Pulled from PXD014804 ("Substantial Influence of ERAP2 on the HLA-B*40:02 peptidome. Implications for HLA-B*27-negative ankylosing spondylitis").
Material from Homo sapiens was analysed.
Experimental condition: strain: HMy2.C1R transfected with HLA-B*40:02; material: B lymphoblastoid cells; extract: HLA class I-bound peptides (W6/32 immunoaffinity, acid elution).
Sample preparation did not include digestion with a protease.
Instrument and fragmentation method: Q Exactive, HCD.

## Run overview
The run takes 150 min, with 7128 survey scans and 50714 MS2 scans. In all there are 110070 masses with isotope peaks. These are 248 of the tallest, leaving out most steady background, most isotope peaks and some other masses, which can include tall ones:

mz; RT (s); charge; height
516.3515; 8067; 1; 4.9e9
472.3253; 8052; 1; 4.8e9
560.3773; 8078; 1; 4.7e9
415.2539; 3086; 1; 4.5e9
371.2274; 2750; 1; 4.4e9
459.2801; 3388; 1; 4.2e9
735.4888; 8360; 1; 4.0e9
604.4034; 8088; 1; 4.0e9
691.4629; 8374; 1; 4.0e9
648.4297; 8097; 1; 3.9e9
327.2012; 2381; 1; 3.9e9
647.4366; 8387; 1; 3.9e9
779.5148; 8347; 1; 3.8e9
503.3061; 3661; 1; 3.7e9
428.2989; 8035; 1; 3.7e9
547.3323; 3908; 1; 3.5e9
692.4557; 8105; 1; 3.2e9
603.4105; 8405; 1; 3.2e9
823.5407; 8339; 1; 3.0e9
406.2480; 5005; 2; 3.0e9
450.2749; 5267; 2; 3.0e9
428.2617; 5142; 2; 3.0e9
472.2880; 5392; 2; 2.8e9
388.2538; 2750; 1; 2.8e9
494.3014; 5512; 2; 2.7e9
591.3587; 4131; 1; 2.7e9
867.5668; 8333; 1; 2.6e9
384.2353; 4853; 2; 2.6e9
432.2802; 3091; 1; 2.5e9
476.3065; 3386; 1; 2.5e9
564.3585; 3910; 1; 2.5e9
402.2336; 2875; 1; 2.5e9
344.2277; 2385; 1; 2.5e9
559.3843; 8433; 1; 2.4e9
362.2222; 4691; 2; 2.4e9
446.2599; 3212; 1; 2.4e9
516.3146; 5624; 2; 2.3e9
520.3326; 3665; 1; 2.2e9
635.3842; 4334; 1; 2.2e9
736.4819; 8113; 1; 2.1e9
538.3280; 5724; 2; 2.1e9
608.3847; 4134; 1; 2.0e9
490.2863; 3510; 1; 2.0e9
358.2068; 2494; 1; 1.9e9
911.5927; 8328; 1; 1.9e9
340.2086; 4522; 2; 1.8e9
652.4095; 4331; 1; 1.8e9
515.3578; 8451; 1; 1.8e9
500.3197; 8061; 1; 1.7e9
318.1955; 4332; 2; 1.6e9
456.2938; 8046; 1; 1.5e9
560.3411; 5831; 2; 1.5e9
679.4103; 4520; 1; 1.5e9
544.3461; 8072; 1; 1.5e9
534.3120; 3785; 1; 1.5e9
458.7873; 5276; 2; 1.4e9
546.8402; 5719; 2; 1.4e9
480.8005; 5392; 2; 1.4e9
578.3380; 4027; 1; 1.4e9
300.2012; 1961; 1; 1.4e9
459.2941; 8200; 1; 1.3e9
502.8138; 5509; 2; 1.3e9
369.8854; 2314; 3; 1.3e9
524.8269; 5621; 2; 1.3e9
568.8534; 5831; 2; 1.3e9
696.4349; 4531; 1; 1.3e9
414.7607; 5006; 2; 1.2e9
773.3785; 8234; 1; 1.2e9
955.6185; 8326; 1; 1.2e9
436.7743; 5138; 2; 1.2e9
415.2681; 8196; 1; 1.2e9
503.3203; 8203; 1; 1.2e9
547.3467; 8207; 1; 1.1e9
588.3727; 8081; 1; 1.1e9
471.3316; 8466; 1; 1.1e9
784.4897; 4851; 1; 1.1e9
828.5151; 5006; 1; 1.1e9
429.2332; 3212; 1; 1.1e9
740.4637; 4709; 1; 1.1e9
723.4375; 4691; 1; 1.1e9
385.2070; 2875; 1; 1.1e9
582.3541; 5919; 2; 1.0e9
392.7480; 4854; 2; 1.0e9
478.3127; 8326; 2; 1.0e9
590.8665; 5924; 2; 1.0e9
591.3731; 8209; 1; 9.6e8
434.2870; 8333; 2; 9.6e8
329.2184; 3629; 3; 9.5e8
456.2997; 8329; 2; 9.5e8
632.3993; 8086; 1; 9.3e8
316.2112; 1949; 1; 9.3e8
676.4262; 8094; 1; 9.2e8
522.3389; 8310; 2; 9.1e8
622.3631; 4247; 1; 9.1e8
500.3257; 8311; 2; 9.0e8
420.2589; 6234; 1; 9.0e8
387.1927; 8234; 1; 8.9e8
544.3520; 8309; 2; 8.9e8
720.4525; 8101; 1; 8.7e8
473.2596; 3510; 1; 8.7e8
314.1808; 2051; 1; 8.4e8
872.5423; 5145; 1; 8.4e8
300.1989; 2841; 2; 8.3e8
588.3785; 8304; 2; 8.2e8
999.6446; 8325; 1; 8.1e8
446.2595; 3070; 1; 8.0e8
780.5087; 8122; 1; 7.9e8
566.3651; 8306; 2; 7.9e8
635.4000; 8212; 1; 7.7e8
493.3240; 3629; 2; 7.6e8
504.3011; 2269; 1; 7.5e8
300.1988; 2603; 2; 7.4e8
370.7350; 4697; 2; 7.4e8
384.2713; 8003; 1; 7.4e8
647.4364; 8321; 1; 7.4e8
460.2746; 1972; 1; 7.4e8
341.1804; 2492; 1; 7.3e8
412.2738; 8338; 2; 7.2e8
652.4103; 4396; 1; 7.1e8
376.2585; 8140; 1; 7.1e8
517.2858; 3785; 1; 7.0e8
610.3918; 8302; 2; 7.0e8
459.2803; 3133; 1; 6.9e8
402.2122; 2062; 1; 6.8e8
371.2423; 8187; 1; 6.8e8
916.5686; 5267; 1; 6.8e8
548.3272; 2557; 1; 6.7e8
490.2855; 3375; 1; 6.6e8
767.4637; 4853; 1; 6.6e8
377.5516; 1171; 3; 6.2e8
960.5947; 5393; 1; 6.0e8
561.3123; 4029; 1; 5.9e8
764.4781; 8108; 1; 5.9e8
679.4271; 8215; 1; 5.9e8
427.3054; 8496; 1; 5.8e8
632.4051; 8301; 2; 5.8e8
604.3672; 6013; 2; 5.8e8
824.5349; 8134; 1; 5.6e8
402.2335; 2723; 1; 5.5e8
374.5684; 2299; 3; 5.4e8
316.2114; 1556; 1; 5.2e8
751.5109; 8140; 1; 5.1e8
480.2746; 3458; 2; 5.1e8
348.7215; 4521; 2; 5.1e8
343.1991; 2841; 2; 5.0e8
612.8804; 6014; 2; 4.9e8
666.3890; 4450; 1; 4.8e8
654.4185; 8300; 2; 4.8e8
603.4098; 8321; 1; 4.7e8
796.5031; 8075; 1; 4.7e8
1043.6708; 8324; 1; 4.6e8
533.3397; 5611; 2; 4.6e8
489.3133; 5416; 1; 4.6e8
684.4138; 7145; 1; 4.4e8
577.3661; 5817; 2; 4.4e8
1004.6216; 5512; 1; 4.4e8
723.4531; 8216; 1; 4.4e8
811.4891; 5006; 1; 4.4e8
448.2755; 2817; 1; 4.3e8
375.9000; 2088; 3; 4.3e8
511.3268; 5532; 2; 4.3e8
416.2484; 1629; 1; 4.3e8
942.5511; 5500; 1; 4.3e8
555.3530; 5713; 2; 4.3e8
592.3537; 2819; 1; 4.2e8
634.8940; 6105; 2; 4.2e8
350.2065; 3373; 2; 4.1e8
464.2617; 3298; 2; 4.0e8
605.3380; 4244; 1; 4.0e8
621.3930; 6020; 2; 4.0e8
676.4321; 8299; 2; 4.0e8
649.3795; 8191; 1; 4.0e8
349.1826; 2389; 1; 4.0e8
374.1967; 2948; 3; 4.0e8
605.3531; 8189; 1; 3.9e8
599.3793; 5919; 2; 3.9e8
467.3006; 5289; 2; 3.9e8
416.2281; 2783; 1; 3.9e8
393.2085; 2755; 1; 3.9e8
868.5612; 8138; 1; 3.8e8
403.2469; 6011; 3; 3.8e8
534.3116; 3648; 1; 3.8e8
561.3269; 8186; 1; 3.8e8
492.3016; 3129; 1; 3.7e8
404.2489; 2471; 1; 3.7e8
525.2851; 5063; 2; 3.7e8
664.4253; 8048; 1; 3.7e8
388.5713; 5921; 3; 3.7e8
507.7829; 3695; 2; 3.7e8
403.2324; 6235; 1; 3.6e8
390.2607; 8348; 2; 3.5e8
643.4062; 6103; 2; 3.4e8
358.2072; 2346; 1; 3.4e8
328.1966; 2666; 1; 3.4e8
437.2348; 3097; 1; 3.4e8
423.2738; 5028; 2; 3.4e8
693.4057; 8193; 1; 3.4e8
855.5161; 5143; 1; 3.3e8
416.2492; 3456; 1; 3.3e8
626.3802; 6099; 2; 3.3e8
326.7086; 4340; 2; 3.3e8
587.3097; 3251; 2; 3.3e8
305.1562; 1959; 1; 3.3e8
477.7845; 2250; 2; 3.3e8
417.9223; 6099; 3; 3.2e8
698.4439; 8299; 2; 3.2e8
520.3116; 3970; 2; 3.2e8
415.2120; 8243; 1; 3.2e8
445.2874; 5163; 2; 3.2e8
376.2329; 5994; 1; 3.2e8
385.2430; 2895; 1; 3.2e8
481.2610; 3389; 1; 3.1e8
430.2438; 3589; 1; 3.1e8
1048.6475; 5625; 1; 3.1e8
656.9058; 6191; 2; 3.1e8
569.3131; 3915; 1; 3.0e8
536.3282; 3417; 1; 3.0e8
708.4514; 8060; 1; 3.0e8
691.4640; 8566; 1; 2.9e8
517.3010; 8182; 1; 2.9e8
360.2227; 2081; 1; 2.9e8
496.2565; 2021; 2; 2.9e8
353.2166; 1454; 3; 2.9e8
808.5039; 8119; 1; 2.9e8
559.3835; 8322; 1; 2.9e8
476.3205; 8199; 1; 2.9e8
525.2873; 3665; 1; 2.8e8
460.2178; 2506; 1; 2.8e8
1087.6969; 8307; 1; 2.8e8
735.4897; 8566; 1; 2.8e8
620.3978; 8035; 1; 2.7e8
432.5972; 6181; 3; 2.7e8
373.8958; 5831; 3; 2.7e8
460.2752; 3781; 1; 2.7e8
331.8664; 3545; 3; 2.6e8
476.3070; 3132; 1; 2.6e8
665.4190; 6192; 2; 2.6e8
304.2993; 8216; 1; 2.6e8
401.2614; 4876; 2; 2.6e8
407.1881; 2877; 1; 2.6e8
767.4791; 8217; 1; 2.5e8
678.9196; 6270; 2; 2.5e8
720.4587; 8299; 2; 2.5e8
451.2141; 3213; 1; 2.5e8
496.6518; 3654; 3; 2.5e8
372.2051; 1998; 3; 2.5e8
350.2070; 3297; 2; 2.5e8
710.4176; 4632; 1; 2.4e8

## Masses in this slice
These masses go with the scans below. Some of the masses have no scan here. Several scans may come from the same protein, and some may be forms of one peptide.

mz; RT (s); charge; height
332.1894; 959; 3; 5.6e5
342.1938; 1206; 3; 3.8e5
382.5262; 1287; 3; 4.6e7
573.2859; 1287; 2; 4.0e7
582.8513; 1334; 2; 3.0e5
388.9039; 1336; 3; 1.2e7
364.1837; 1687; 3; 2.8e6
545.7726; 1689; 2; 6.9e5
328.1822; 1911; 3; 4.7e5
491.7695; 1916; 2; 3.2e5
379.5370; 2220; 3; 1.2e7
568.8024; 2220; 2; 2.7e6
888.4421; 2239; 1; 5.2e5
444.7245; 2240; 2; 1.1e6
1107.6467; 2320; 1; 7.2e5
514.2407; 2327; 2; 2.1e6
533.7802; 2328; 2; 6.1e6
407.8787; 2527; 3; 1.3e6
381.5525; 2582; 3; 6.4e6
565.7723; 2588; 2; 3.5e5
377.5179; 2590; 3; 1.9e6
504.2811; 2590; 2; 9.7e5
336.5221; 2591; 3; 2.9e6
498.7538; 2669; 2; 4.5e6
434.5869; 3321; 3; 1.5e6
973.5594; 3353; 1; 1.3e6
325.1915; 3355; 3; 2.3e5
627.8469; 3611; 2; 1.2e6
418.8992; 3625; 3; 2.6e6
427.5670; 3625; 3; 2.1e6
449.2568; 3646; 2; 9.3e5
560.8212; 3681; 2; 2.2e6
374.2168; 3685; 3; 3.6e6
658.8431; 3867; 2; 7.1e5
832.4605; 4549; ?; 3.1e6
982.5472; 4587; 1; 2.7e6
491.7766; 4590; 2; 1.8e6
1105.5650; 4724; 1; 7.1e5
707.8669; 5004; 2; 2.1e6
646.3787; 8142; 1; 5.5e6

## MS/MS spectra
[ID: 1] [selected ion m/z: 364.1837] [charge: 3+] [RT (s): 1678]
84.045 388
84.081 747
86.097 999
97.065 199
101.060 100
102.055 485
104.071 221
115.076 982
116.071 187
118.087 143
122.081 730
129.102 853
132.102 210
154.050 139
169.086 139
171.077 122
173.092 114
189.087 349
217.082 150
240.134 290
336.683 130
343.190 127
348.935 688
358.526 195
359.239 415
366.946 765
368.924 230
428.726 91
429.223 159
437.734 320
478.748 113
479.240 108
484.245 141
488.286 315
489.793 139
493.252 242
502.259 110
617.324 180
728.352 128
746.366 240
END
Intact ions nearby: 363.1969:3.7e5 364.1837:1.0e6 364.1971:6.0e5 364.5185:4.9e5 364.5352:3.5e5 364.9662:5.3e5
Top candidate: SEKEEEARL (firm, 99%)
Fragment matches: 84.045 -> imm(E-H2O); 84.081 -> imm(K-NH3); 86.097 -> imm(L/I); 102.055 -> imm(E); 132.102 -> y_1; 173.092 -> b_3++; 189.087 -> a_2; 217.082 -> b_2; 359.239 -> y_3; 428.726 -> y_7-H2O++; 429.223 -> y_7-NH3++; 437.734 -> y_7++; 488.286 -> y_4; 493.252 -> y_8-H2O++; 502.259 -> y_8++; 617.324 -> y_5; 728.352 -> y_6-H2O; 746.366 -> y_6

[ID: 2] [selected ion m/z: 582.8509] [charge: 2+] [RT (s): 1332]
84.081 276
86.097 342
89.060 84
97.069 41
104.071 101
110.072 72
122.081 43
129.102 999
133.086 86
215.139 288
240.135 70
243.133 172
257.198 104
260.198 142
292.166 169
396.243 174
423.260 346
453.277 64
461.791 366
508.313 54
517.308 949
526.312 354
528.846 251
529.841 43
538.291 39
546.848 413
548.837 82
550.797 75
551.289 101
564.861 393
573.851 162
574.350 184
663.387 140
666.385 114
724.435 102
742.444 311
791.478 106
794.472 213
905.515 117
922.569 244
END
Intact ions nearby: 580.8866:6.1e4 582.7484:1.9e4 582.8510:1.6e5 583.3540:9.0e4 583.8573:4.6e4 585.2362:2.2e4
Top candidate: LEKKKDYKL (firm, 99%)
Fragment matches: 84.081 -> imm(K-NH3); 86.097 -> imm(L/I); 215.139 -> a_2; 243.133 -> b_2; 257.198 -> internal KK; 260.198 -> y_2; 292.166 -> internal YK; 423.260 -> y_3; 453.277 -> y_7-NH3++; 461.791 -> y_7++; 517.308 -> b_8++; 526.312 -> y_8++; 538.291 -> y_4; 573.851 -> prec-H2O++; 574.350 -> prec-NH3++; 666.385 -> y_5; 724.435 -> b_6-H2O; 742.444 -> b_6; 794.472 -> y_6; 905.515 -> b_7; 922.569 -> y_7

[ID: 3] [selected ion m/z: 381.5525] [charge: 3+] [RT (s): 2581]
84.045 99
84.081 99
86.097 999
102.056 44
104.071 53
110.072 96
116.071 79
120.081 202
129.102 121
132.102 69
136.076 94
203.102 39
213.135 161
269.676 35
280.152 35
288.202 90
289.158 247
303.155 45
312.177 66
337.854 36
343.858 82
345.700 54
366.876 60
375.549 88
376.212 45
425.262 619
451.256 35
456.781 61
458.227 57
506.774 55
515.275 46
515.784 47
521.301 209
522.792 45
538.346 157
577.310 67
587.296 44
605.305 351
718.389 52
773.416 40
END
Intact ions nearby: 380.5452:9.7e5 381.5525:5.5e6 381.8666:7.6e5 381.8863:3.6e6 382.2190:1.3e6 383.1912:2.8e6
Top candidate: TERAFIHRL (firm, 99%)
Fragment matches: 84.045 -> imm(E-H2O); 86.097 -> imm(L/I); 102.056 -> imm(E); 110.072 -> imm(H); 120.081 -> imm(F); 132.102 -> y_1; 203.102 -> a_2; 213.135 -> y_3++; 269.676 -> y_4++; 288.202 -> y_2; 303.155 -> b_5++; 375.549 -> prec-H2O+++; 425.262 -> y_3; 456.781 -> y_7++; 521.301 -> y_8++; 538.346 -> y_4; 577.310 -> a_5; 587.296 -> b_5-H2O; 605.305 -> b_5; 718.389 -> b_6

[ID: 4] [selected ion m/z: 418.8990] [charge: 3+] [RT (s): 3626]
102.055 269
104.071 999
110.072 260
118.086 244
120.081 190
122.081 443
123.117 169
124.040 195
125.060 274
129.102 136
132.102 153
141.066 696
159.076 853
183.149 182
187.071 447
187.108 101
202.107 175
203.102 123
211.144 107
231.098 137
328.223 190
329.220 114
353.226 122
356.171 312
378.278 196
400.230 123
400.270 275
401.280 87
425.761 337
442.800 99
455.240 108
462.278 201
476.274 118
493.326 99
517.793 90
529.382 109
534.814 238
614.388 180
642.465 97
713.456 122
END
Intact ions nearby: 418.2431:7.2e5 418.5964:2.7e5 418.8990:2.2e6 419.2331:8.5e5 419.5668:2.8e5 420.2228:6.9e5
Top candidate: GEAFHVGKTPIV (firm, 99%)
Fragment matches: 102.055 -> imm(E); 110.072 -> imm(H); 118.086 -> y_1; 120.081 -> imm(F); 159.076 -> a_2; 187.071 -> b_2; 328.223 -> y_3; 356.171 -> internal AFH; 425.761 -> y_8++; 455.240 -> internal AFHV; 534.814 -> y_10++; 614.388 -> y_6; 713.456 -> y_7

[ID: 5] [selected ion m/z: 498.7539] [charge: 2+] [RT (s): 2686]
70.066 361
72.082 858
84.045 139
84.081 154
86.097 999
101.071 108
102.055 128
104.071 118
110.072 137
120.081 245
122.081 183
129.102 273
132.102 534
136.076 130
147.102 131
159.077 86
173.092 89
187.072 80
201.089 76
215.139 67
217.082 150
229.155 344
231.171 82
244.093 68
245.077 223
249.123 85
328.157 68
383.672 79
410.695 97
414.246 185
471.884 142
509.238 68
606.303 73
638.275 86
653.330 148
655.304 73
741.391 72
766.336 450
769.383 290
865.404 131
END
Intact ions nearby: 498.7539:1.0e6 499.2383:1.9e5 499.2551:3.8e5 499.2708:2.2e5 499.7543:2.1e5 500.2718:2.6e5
Top candidate: LEHEEQVL (good, 95%)
Fragment matches: 72.082 -> imm(V); 84.045 -> imm(E-H2O); 86.097 -> imm(L/I); 101.071 -> imm(Q); 102.055 -> imm(E); 110.072 -> imm(H); 132.102 -> y_1; 215.139 -> a_2; 231.171 -> y_2; 383.672 -> b_6++; 509.238 -> b_4; 638.275 -> b_5; 766.336 -> b_6; 865.404 -> b_7

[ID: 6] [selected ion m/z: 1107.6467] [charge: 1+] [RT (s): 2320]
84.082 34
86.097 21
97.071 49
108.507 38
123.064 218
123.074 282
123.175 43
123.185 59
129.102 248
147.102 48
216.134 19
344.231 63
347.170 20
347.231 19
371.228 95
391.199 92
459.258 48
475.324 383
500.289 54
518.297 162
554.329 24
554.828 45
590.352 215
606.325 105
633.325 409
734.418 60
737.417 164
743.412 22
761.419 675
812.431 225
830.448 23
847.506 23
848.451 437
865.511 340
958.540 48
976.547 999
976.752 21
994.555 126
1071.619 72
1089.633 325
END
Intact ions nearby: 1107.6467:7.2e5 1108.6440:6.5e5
Top candidate: IEKFDKSKL (firm, 99%)
Fragment matches: 84.082 -> imm(K-NH3); 86.097 -> imm(L/I); 216.134 -> internal KS; 344.231 -> internal KSK; 347.231 -> y_3; 371.228 -> b_3; 391.199 -> internal KFD; 459.258 -> internal DKSK; 475.324 -> y_4; 500.289 -> b_4-H2O; 518.297 -> b_4; 590.352 -> y_5; 633.325 -> b_5; 737.417 -> y_6; 743.412 -> b_6-H2O; 761.419 -> b_6; 830.448 -> b_7-H2O; 847.506 -> y_7-H2O; 848.451 -> b_7; 865.511 -> y_7; 958.540 -> b_8-H2O; 976.547 -> b_8; 994.555 -> y_8; 1089.633 -> prec-H2O

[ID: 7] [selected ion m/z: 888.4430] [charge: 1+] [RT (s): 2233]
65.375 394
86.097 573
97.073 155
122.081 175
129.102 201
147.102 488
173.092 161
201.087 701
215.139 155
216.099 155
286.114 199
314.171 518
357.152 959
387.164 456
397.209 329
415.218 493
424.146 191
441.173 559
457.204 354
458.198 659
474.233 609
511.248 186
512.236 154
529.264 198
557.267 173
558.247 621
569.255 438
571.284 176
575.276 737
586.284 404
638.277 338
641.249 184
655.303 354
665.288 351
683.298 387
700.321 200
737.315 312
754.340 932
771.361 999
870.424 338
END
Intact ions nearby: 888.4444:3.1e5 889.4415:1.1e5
Top candidate: AEITNGNAV (firm, 99%)
Fragment matches: 86.097 -> imm(L/I); 173.092 -> a_2; 201.087 -> b_2; 215.139 -> internal IT; 216.099 -> internal TN; 286.114 -> internal NGN; 314.171 -> b_3; 357.152 -> internal NGNA; 387.164 -> internal TNGN; 397.209 -> b_4-H2O; 415.218 -> b_4; 457.204 -> y_5-NH3; 474.233 -> y_5; 511.248 -> b_5-H2O; 512.236 -> b_5-NH3; 529.264 -> b_5; 557.267 -> y_6-H2O; 558.247 -> y_6-NH3; 569.255 -> b_6-NH3; 575.276 -> y_6; 586.284 -> b_6; 683.298 -> b_7-NH3; 700.321 -> b_7; 754.340 -> b_8-NH3; 771.361 -> b_8; 870.424 -> prec-H2O

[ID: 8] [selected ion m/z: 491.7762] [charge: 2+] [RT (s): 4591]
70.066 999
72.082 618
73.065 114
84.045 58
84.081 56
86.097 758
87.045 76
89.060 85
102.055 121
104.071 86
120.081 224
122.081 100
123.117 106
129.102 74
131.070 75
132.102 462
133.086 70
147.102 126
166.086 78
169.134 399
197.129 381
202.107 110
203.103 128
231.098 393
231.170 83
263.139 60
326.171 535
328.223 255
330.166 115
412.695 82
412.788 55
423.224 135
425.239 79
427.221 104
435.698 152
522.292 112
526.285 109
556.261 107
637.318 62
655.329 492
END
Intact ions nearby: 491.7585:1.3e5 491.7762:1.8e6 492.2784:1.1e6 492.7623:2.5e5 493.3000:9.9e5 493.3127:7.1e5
Top candidate: TEVPVEPVL (firm, 99%)
Fragment matches: 70.066 -> imm(P); 72.082 -> imm(V); 84.045 -> imm(E-H2O); 86.097 -> imm(L/I); 102.055 -> imm(E); 132.102 -> y_1; 169.134 -> internal VP-CO; 197.129 -> internal VP; 203.103 -> a_2; 231.098 -> b_2; 231.170 -> y_2; 326.171 -> internal EVP; 328.223 -> y_3; 330.166 -> b_3; 423.224 -> internal PVEP; 425.239 -> internal EVPV; 427.221 -> b_4; 522.292 -> internal PVEPV; 526.285 -> b_5; 637.318 -> b_6-H2O; 655.329 -> b_6

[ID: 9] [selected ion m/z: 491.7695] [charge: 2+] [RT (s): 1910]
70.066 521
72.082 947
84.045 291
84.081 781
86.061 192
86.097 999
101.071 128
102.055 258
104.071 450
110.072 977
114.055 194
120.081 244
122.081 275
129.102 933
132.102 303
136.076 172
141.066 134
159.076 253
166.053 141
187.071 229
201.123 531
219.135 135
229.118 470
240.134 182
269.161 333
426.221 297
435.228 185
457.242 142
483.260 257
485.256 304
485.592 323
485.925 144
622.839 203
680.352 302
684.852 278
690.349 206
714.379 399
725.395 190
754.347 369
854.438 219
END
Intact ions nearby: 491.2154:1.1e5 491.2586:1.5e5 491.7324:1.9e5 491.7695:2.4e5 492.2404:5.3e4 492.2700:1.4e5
Top candidate: KENATVAHL (firm, 99%)
Fragment matches: 72.082 -> imm(V); 84.045 -> imm(E-H2O); 84.081 -> imm(K-NH3); 86.097 -> imm(L/I); 102.055 -> imm(E); 110.072 -> imm(H); 132.102 -> y_1; 240.134 -> b_2-H2O; 269.161 -> y_2; 426.221 -> b_8++; 483.260 -> prec-NH3++; 714.379 -> b_7; 725.395 -> y_7; 854.438 -> y_8

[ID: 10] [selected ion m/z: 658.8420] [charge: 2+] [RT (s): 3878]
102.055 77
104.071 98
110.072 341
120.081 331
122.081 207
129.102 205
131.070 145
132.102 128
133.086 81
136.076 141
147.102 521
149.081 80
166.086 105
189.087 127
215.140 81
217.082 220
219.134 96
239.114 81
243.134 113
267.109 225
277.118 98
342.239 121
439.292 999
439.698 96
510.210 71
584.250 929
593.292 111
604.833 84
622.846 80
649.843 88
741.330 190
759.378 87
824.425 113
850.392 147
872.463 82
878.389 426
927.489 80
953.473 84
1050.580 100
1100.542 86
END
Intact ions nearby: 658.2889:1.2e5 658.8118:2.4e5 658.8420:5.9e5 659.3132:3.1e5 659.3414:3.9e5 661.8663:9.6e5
Top candidate: HEQQFAHPPLL (firm, 99%)
Fragment matches: 102.055 -> imm(E); 110.072 -> imm(H); 120.081 -> imm(F); 132.102 -> y_1; 239.114 -> a_2; 267.109 -> b_2; 342.239 -> y_3; 439.292 -> y_4; 439.698 -> b_7++; 593.292 -> b_10++; 741.330 -> b_6; 850.392 -> a_7; 878.389 -> b_7; 1050.580 -> y_9

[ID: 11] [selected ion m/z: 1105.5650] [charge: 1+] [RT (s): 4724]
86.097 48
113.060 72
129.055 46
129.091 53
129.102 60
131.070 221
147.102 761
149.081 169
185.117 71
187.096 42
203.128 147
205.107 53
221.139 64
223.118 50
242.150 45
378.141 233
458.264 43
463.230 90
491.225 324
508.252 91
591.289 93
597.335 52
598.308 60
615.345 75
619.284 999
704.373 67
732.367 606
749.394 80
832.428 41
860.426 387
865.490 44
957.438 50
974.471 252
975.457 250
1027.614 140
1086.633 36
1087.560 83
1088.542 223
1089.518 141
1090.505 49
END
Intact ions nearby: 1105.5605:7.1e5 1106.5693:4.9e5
Top candidate: (pyro)-QEHLQLQNL (firm, 99%)
Fragment matches: 86.097 -> imm(L/I); 242.150 -> internal LQ; 378.141 -> b_3; 463.230 -> a_4; 491.225 -> b_4; 508.252 -> internal EHLQ; 591.289 -> a_5; 615.345 -> y_5; 619.284 -> b_5; 704.373 -> a_6; 732.367 -> b_6; 832.428 -> a_7; 860.426 -> b_7; 865.490 -> y_7; 957.438 -> b_8-NH3; 974.471 -> b_8; 1087.560 -> prec-H2O; 1088.542 -> prec-NH3

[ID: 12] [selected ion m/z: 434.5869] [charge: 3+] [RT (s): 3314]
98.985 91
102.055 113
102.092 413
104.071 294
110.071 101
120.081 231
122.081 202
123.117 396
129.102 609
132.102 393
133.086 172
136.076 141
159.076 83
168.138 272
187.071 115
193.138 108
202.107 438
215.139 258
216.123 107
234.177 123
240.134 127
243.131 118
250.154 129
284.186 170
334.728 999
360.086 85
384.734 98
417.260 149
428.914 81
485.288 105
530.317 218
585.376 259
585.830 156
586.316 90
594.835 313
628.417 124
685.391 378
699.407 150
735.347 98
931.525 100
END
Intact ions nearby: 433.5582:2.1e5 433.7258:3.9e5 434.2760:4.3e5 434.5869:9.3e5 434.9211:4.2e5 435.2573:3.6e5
Top candidate: LEKWLKEDKL (good, 90%)
Fragment matches: 102.055 -> imm(E); 132.102 -> y_1; 215.139 -> a_2; 243.131 -> b_2; 428.914 -> prec-NH3+++; 530.317 -> y_8++; 585.830 -> b_9++; 586.316 -> y_9-NH3++; 594.835 -> y_9++; 931.525 -> y_7

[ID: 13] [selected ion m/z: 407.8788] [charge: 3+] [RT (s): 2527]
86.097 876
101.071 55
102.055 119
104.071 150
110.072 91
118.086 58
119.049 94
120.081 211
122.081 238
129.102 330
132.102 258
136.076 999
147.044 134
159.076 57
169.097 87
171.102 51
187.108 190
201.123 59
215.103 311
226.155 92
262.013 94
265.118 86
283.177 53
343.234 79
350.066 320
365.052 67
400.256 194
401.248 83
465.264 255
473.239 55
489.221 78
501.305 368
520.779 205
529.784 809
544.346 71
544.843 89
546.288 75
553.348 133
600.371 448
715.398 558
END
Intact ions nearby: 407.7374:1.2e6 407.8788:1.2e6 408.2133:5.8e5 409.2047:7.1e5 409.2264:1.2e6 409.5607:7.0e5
Top candidate: YERDQERIL (firm, 98%)
Fragment matches: 86.097 -> imm(L/I); 101.071 -> imm(Q); 102.055 -> imm(E); 132.102 -> y_1; 136.076 -> imm(Y); 265.118 -> a_2; 465.264 -> y_7++; 489.221 -> b_7++; 520.779 -> y_8-H2O++; 529.784 -> y_8++

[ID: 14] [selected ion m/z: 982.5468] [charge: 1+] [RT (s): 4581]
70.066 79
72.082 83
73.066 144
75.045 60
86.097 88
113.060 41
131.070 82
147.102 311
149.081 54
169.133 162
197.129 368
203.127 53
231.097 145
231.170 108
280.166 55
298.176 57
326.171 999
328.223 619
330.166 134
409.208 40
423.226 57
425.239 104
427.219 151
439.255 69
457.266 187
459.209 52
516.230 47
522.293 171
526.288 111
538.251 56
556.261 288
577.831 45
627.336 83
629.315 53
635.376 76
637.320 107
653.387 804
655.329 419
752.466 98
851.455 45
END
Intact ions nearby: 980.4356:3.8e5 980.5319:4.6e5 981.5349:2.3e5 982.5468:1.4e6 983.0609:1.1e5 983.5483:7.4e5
Same neutral mass as scan 8, in a different charge state and at about the same time. Recurring here: scan 8's b_2, b_3, b_4, b_5, b_6, y_2 and y_3.
Top candidate: TEVPVEPVL (firm, 99%)
Fragment matches: 70.066 -> imm(P); 72.082 -> imm(V); 86.097 -> imm(L/I); 169.133 -> internal VP-CO; 197.129 -> internal VP; 231.097 -> b_2; 231.170 -> y_2; 326.171 -> internal EVP; 328.223 -> y_3; 330.166 -> b_3; 409.208 -> b_4-H2O; 423.226 -> internal PVEP; 425.239 -> internal EVPV; 427.219 -> b_4; 439.255 -> y_4-H2O; 457.266 -> y_4; 522.293 -> internal PVEPV; 526.288 -> b_5; 627.336 -> a_6; 635.376 -> y_6-H2O; 637.320 -> b_6-H2O; 653.387 -> y_6; 655.329 -> b_6; 851.455 -> b_8

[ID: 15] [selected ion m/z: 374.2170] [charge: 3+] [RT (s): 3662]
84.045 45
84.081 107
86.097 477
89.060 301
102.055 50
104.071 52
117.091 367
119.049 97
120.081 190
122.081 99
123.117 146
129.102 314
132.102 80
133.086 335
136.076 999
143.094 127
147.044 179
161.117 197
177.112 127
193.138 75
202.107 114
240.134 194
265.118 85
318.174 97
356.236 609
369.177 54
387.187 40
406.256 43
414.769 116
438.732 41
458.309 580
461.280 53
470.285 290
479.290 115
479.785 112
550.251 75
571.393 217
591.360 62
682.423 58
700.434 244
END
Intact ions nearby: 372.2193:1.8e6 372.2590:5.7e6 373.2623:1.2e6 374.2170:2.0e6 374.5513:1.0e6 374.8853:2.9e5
Top candidate: YEKELGRLL (firm, 99%)
Fragment matches: 84.045 -> imm(E-H2O); 84.081 -> imm(K-NH3); 86.097 -> imm(L/I); 102.055 -> imm(E); 132.102 -> y_1; 136.076 -> imm(Y); 265.118 -> a_2; 369.177 -> internal EKE-H2O; 387.187 -> internal EKE; 406.256 -> y_7-NH3++; 414.769 -> y_7++; 438.732 -> b_7++; 458.309 -> y_4; 470.285 -> y_8-H2O++; 479.290 -> y_8++; 550.251 -> b_4; 571.393 -> y_5; 682.423 -> y_6-H2O; 700.434 -> y_6

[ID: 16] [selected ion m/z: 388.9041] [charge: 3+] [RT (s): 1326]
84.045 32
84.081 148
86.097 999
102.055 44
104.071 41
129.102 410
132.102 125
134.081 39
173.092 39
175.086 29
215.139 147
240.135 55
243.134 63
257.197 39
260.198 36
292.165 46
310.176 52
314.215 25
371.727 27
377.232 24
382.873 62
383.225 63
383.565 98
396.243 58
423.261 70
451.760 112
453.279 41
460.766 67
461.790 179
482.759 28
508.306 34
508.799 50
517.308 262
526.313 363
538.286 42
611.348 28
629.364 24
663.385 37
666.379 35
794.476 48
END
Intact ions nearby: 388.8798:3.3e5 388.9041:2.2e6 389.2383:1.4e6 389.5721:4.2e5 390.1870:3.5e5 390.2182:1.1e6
The same neutral mass as scan 2, in a different charge state and at about the same time. Recurring here: that scan's b_8++, y_2, y_3, y_4, y_5, y_6, y_7++ and y_8++.
Top candidate: LEKKKDYKL (firm, 99%)
Fragment matches: 84.045 -> imm(E-H2O); 84.081 -> imm(K-NH3); 86.097 -> imm(L/I); 102.055 -> imm(E); 132.102 -> y_1; 215.139 -> a_2; 243.134 -> b_2; 257.197 -> internal KK; 260.198 -> y_2; 292.165 -> internal YK; 314.215 -> b_5++; 371.727 -> b_6++; 383.225 -> prec-NH3+++; 423.261 -> y_3; 453.279 -> y_7-NH3++; 461.790 -> y_7++; 508.306 -> b_8-H2O++; 508.799 -> b_8-NH3++; 517.308 -> b_8++; 526.313 -> y_8++; 538.286 -> y_4; 666.379 -> y_5; 794.476 -> y_6

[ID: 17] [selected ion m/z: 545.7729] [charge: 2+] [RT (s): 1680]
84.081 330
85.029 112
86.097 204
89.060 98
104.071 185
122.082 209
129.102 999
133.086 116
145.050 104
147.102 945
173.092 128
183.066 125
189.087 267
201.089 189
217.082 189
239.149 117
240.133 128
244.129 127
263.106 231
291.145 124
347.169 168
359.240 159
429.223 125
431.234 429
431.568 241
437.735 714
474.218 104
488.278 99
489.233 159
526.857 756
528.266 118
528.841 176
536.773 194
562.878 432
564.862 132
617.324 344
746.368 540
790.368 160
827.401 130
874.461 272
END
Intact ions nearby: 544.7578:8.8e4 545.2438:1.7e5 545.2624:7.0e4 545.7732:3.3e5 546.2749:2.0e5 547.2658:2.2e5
The same neutral mass as scan 1, at another charge and at about the same time. The peaks in common include that scan's b_2, y_3, y_4, y_5, y_6 and y_7++.
Top candidate: SEKEEEARL (firm, 99%)
Fragment matches: 84.081 -> imm(K-NH3); 86.097 -> imm(L/I); 189.087 -> a_2; 217.082 -> b_2; 359.240 -> y_3; 429.223 -> y_7-NH3++; 437.735 -> y_7++; 474.218 -> b_4; 488.278 -> y_4; 617.324 -> y_5; 746.368 -> y_6; 874.461 -> y_7

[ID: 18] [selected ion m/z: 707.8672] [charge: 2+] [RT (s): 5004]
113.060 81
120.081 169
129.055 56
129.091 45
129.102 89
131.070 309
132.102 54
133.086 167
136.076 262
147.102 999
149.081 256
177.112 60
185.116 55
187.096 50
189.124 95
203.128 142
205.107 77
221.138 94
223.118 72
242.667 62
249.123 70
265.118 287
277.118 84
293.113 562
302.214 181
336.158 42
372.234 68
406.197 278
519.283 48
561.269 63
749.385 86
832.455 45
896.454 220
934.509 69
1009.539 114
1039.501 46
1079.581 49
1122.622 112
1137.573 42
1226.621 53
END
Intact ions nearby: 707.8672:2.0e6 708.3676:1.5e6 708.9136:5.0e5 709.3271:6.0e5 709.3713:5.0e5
Top candidate: YELLFKEGVM(ox)VA (firm, 99%)
Fragment matches: 120.081 -> imm(F); 136.076 -> imm(Y); 189.124 -> y_2; 265.118 -> a_2; 293.113 -> b_2; 336.158 -> y_3; 406.197 -> b_3; 519.283 -> b_4; 749.385 -> y_7; 832.455 -> y_8-CH4SO; 896.454 -> y_8; 1009.539 -> y_9; 1079.581 -> b_9; 1122.622 -> y_10; 1226.621 -> b_10

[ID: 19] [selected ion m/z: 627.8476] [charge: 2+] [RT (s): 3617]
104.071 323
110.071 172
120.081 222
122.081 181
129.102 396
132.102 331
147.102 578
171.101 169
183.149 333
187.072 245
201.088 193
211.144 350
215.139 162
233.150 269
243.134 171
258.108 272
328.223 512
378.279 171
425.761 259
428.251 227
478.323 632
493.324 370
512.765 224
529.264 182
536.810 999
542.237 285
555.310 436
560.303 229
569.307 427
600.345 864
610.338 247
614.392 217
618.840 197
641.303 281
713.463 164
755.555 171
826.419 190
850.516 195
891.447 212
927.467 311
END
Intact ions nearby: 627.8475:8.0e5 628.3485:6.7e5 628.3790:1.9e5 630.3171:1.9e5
The same neutral mass as scan 4, at another charge and at about the same time. The peaks in common include scan 4's b_2, y_3, y_6, y_7 and y_8++.
Top candidate: GEAFHVGKTPIV (firm, 99%)
Fragment matches: 110.071 -> imm(H); 120.081 -> imm(F); 187.072 -> b_2; 258.108 -> b_3; 328.223 -> y_3; 425.761 -> y_8++; 512.765 -> b_10++; 542.237 -> b_5; 560.303 -> b_11-H2O++; 569.307 -> b_11++; 614.392 -> y_6; 618.840 -> prec-H2O++; 641.303 -> b_6; 713.463 -> y_7; 826.419 -> b_8; 850.516 -> y_8; 927.467 -> b_9

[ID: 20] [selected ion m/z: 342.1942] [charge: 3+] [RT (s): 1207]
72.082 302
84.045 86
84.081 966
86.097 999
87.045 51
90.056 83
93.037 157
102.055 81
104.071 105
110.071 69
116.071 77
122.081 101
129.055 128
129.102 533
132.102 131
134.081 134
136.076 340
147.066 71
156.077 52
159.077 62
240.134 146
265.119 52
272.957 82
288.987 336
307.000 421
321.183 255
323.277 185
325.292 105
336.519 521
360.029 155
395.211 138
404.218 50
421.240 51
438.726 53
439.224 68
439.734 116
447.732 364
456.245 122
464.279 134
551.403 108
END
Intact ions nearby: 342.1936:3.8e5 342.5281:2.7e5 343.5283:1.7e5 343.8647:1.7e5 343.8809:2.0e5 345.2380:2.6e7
Top candidate: KEKYEKSL (tentative, 40%); KEYVGKTSL (speculative, 20%)
Fragment matches for the leading candidate: 84.045 -> imm(E-H2O); 84.081 -> imm(K-NH3); 86.097 -> imm(L/I); 102.055 -> imm(E); 132.102 -> y_1; 136.076 -> imm(Y); 240.134 -> b_2-H2O; 336.519 -> prec-NH3+++; 395.211 -> b_6-NH3++; 438.726 -> b_7-NH3++; 439.734 -> y_7-H2O++

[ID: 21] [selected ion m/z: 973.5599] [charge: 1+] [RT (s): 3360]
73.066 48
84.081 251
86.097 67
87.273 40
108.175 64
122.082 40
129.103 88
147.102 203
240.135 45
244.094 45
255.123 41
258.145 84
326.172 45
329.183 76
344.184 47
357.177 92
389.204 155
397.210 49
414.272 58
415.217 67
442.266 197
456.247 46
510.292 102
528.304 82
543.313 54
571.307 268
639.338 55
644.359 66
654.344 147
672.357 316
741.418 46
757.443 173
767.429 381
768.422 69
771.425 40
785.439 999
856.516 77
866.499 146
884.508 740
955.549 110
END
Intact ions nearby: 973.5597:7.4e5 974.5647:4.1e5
Top candidate: KEAIETIVA (firm, 99%)
Fragment matches: 84.081 -> imm(K-NH3); 86.097 -> imm(L/I); 258.145 -> b_2; 326.172 -> internal IET-H2O; 329.183 -> b_3; 344.184 -> internal IET; 414.272 -> a_4; 415.217 -> internal AIET; 442.266 -> b_4; 543.313 -> a_5; 571.307 -> b_5; 644.359 -> a_6; 654.344 -> b_6-H2O; 672.357 -> b_6; 757.443 -> a_7; 767.429 -> b_7-H2O; 785.439 -> b_7; 856.516 -> a_8; 866.499 -> b_8-H2O; 884.508 -> b_8; 955.549 -> prec-H2O

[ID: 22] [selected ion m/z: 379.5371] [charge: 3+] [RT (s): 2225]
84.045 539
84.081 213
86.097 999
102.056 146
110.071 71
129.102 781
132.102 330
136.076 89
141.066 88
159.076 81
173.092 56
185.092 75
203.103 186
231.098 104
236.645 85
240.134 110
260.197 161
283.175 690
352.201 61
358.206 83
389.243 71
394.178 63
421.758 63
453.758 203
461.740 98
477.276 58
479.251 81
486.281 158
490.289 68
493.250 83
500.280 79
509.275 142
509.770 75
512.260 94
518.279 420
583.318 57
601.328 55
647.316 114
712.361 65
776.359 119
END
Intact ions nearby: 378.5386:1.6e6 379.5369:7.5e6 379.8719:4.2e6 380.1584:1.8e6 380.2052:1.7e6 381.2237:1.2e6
Top candidate: TERIM(ox)TEKL (firm, 99%)
Fragment matches: 84.045 -> imm(E-H2O); 84.081 -> imm(K-NH3); 86.097 -> imm(L/I); 102.056 -> imm(E); 132.102 -> y_1; 203.103 -> a_2; 231.098 -> b_2; 236.645 -> y_4-H2O++; 260.197 -> y_2; 358.206 -> prec-CH4SO+++; 389.243 -> y_3; 421.758 -> y_7-CH4SO++; 453.758 -> y_7++; 486.281 -> y_8-CH4SO++; 490.289 -> y_4; 500.280 -> b_4; 509.275 -> y_8-H2O++; 509.770 -> y_8-NH3++; 518.279 -> y_8++; 583.318 -> b_5-CH4SO; 647.316 -> b_5

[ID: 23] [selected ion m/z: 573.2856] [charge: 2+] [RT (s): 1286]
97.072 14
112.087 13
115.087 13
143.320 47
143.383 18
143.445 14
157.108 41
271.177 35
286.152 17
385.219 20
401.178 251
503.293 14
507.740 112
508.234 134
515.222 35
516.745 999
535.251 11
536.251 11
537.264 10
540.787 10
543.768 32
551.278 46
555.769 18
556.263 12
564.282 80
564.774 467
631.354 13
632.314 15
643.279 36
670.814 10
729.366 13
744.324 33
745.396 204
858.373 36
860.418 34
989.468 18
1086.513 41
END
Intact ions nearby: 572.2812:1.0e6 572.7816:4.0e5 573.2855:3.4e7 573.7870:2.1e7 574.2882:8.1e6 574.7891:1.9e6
Top candidate: REDNQTNRL (firm, 99%)
Fragment matches: 112.087 -> imm(R-NH3); 271.177 -> y_2-NH3; 286.152 -> b_2; 385.219 -> y_3-NH3; 401.178 -> b_3; 503.293 -> y_4; 507.740 -> b_8++; 515.222 -> b_4; 564.282 -> prec-H2O++; 564.774 -> prec-NH3++; 631.354 -> y_5; 643.279 -> b_5; 744.324 -> b_6; 745.396 -> y_6; 858.373 -> b_7; 860.418 -> y_7; 989.468 -> y_8

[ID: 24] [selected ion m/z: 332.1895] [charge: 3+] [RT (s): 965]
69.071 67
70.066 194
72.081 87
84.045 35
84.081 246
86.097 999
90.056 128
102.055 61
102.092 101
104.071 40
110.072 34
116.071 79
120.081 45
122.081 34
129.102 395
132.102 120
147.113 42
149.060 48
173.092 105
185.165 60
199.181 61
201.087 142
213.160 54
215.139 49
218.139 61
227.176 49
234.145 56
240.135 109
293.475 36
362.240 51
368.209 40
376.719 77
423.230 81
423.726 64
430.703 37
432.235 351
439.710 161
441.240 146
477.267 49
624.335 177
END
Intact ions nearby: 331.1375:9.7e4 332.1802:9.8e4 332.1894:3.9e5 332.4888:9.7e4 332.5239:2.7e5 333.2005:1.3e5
Against scan 6, this peptide measures about 113.09 Da lighter. Shifted by that mass: scan 6's y_3 to 234.145 (y_2 here), y_4 to 362.240 (y_3 here), y_5 to 477.267 (y_4 here), y_6 to 624.335 (y_5 here).
Top candidate: IEKFDKSK (firm, 99%)
Fragment matches: 84.045 -> imm(E-H2O); 84.081 -> imm(K-NH3); 86.097 -> imm(L/I); 102.055 -> imm(E); 120.081 -> imm(F); 129.102 -> y_1-H2O; 147.113 -> y_1; 215.139 -> a_2; 234.145 -> y_2; 362.240 -> y_3; 368.209 -> y_6-NH3++; 376.719 -> y_6++; 432.235 -> y_7-H2O++; 441.240 -> y_7++; 477.267 -> y_4; 624.335 -> y_5

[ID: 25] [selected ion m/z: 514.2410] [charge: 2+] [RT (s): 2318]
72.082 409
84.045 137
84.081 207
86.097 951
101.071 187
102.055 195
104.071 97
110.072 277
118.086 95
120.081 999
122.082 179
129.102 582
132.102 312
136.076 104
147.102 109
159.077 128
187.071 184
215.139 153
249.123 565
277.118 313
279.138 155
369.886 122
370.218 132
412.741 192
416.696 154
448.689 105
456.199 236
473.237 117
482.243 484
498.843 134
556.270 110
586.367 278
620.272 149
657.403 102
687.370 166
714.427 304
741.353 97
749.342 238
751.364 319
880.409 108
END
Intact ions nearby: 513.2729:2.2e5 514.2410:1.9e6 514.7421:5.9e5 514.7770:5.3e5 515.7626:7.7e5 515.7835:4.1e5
Top candidate: FEKTNEM(ox)L (good, 95%)
Fragment matches: 84.045 -> imm(E-H2O); 84.081 -> imm(K-NH3); 86.097 -> imm(L/I); 102.055 -> imm(E); 120.081 -> imm(F); 132.102 -> y_1; 215.139 -> y_2-CH4SO; 249.123 -> a_2; 277.118 -> b_2; 279.138 -> y_2; 448.689 -> b_7++; 473.237 -> internal EKTN; 482.243 -> prec-CH4SO++; 687.370 -> y_6-CH4SO; 749.342 -> b_6; 751.364 -> y_6; 880.409 -> y_7

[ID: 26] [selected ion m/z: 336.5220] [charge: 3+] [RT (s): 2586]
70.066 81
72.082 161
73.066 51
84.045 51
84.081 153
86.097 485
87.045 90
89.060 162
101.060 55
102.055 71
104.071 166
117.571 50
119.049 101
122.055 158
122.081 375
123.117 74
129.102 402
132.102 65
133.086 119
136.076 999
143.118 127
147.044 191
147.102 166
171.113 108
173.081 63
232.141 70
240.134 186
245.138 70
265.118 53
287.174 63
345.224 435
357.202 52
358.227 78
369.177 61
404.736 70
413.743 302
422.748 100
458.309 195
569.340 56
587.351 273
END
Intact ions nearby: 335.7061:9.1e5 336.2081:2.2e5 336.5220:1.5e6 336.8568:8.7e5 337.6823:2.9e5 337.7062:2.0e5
Relative to scan 15, the neutral mass is about 113.09 Da lighter. Recurring here: that scan's y_1. Moved by the same mass, divided by the ion's charge: that scan's y_4 to 345.224 (y_3 here), y_5 to 458.309 (y_4 here), y_6 to 587.351 (y_5 here), y_7++ to 358.227 (y_6++ here), y_8++ to 422.748 (y_7++ here).
Top candidate: YEKELGRL (firm, 99%)
Fragment matches: 84.045 -> imm(E-H2O); 84.081 -> imm(K-NH3); 86.097 -> imm(L/I); 102.055 -> imm(E); 132.102 -> y_1; 136.076 -> imm(Y); 143.118 -> internal LG-CO; 171.113 -> internal LG; 265.118 -> a_2; 345.224 -> y_3; 358.227 -> y_6++; 413.743 -> y_7-H2O++; 422.748 -> y_7++; 458.309 -> y_4; 569.340 -> y_5-H2O; 587.351 -> y_5

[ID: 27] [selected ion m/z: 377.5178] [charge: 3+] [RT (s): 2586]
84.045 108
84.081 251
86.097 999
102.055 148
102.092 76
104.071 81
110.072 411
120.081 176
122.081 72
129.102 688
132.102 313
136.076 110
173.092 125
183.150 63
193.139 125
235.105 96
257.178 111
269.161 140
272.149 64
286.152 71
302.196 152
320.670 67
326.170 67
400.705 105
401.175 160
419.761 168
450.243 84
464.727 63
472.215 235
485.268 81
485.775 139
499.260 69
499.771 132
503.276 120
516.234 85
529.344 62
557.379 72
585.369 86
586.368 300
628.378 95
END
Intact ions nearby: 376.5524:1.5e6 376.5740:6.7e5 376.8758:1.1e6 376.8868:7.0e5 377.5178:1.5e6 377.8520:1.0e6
Top candidate: VDFEHPHHL (firm, 99%)
Fragment matches: 84.045 -> imm(E-H2O); 86.097 -> imm(L/I); 102.055 -> imm(E); 110.072 -> imm(H); 120.081 -> imm(F); 132.102 -> y_1; 269.161 -> y_2; 320.670 -> y_5++; 503.276 -> y_4; 516.234 -> y_8++

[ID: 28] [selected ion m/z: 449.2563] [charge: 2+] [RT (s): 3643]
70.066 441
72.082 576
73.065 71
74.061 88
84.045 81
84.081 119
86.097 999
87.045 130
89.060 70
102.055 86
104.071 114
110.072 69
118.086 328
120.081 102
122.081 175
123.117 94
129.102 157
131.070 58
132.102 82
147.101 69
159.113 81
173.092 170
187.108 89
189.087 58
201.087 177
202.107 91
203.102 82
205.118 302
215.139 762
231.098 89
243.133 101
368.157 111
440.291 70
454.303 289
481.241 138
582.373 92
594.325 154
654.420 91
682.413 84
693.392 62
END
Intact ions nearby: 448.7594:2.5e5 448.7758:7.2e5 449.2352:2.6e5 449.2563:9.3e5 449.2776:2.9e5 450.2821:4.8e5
Top candidate: TEHILVSV (good, 95%)
Fragment matches: 72.082 -> imm(V); 74.061 -> a_1; 84.045 -> imm(E-H2O); 86.097 -> imm(L/I); 102.055 -> imm(E); 110.072 -> imm(H); 118.086 -> y_1; 187.108 -> y_2-H2O; 203.102 -> a_2; 205.118 -> y_2; 231.098 -> b_2; 368.157 -> b_3; 481.241 -> b_4; 594.325 -> b_5; 693.392 -> b_6

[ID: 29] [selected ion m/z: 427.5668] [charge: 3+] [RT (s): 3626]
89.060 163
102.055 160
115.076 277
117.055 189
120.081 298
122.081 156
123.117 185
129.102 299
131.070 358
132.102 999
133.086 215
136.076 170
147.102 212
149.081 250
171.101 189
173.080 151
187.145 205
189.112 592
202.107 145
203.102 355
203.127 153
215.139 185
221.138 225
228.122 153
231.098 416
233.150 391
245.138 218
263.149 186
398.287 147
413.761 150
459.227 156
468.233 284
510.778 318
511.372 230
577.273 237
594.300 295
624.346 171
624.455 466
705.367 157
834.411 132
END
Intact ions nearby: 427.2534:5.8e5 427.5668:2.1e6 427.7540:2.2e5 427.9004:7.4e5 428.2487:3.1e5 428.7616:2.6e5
Top candidate: REGSFKETITL (firm, 99%)
Fragment matches: 102.055 -> imm(E); 120.081 -> imm(F); 132.102 -> y_1; 215.139 -> y_2-H2O; 233.150 -> y_2; 459.227 -> b_8-H2O++; 468.233 -> b_8++; 577.273 -> b_5; 705.367 -> b_6; 834.411 -> b_7

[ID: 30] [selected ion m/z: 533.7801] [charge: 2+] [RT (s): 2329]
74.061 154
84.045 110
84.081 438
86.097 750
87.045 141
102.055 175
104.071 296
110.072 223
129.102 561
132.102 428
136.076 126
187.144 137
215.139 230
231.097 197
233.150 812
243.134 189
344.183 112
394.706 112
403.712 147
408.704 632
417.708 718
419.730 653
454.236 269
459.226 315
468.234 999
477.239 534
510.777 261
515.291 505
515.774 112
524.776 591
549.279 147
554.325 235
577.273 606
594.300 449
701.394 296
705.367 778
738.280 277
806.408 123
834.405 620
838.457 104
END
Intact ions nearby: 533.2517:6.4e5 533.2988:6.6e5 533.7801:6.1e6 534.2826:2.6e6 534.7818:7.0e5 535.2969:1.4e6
Relative to scan 29, the neutral mass is about 214.13 Da lighter. The peaks in common include that scan's b_5, b_6, b_7, b_8++, y_1 and y_2.
Top candidate: REGSFKETI (good, 95%)
Fragment matches: 74.061 -> imm(T); 84.045 -> imm(E-H2O); 84.081 -> imm(K-NH3); 86.097 -> imm(L/I); 102.055 -> imm(E); 132.102 -> y_1; 215.139 -> y_2-H2O; 231.097 -> internal ET; 233.150 -> y_2; 344.183 -> y_3-H2O; 408.704 -> b_7-H2O++; 417.708 -> b_7++; 459.226 -> b_8-H2O++; 468.234 -> b_8++; 524.776 -> prec-H2O++; 549.279 -> a_5; 577.273 -> b_5; 705.367 -> b_6; 834.405 -> b_7

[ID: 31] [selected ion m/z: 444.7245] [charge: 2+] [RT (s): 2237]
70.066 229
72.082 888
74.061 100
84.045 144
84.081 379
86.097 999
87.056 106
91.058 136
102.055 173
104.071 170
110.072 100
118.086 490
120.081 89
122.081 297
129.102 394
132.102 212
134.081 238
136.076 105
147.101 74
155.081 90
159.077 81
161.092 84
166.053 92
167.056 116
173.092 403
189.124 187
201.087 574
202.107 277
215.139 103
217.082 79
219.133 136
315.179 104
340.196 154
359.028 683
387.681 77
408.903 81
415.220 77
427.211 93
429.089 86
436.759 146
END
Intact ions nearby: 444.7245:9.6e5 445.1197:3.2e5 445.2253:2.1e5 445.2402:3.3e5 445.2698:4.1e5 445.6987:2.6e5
Top candidate: AEITNGNAV (good, 95%)
Fragment matches: 72.082 -> imm(V); 74.061 -> imm(T); 84.045 -> imm(E-H2O); 86.097 -> imm(L/I); 87.056 -> imm(N); 102.055 -> imm(E); 118.086 -> y_1; 173.092 -> a_2; 189.124 -> y_2; 201.087 -> b_2; 215.139 -> internal IT; 415.220 -> b_4

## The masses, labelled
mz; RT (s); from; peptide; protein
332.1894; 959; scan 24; IEKFDKSK; TMSB4X (or a close relative)
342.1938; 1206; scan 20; KEKYEKSL (only a guess); PACSIN2, if the peptide is right
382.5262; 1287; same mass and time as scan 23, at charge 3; REDNQTNRL; GNAS
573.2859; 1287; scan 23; REDNQTNRL; GNAS
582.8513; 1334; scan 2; LEKKKDYKL; UTP11
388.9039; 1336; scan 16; LEKKKDYKL; UTP11
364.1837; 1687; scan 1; SEKEEEARL; PES1
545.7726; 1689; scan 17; SEKEEEARL; PES1
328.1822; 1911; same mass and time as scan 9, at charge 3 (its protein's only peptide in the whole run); KENATVAHL; FADD (rests on one peptide)
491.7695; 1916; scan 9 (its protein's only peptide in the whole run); KENATVAHL; FADD (rests on one peptide)
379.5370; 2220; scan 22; TERIM(ox)TEKL; XPO1
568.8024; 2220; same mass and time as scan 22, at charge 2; TERIM(ox)TEKL; XPO1
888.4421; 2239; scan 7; AEITNGNAV; GEMIN5
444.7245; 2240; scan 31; AEITNGNAV; GEMIN5
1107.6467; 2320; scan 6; IEKFDKSKL; TMSB4X (or a close relative)
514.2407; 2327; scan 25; FEKTNEM(ox)L; KXD1
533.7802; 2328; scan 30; REGSFKETI; INTS13
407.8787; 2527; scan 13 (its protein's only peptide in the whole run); YERDQERIL; UPF3B (rests on one peptide)
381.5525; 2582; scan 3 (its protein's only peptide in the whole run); TERAFIHRL; YTHDC2 (rests on one peptide)
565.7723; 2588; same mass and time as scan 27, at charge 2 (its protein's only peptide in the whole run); VDFEHPHHL; CDON (rests on one peptide)
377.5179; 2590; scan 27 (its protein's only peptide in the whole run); VDFEHPHHL; CDON (rests on one peptide)
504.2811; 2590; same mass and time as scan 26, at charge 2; YEKELGRL; IFIT3
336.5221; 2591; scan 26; YEKELGRL; IFIT3
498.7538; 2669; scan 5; LEHEEQVL; NUP133
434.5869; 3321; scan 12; LEKWLKEDKL; CLTC (or a close relative)
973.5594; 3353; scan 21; KEAIETIVA; GNAS
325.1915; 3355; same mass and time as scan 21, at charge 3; KEAIETIVA; GNAS
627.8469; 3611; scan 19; GEAFHVGKTPIV; AHSG of Bos taurus, a contaminant
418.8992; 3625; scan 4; GEAFHVGKTPIV; AHSG of Bos taurus, a contaminant
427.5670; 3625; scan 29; REGSFKETITL; INTS13
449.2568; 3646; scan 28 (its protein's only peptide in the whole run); TEHILVSV; PYCR3 (rests on one peptide)
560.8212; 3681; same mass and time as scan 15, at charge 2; YEKELGRLL; IFIT3
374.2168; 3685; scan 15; YEKELGRLL; IFIT3
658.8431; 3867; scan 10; HEQQFAHPPLL; PPAN
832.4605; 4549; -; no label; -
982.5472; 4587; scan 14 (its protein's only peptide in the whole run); TEVPVEPVL; PNN (rests on one peptide)
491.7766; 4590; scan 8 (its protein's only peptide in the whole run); TEVPVEPVL; PNN (rests on one peptide)
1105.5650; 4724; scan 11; (pyro)-QEHLQLQNL; CLTC
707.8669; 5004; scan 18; YELLFKEGVM(ox)VA; RPS10
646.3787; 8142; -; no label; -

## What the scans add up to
- Scans 6 and 24: 2 peptides of Thymosin beta-4 (TMSB4X, P62328). These scans cover residues 10-18 of its 44 residues. Each could also come from a close relative.
- Scans 11 and 12: 2 peptides of Clathrin heavy chain 1 (CLTC, Q00610). These scans cover residues 10-18 and 448-457 of its 1675 residues. 1 of the peptides could also come from a close relative.
- Scans 15 and 26: 2 peptides of Interferon-induced protein with tetratricopeptide repeats 3 (IFIT3, O14879). These scans cover residues 438-446 of its 490 residues.
- Scans 21 and 23: 2 peptides of Guanine nucleotide-binding protein G(s) subunit alpha isoforms short (GNAS, P63092). These scans cover residues 100-108 and 258-266 of its 394 residues.
- Scans 29 and 30: 2 peptides of Integrator complex subunit 13 (INTS13, Q9NVM9). These scans cover residues 306-316 of its 706 residues.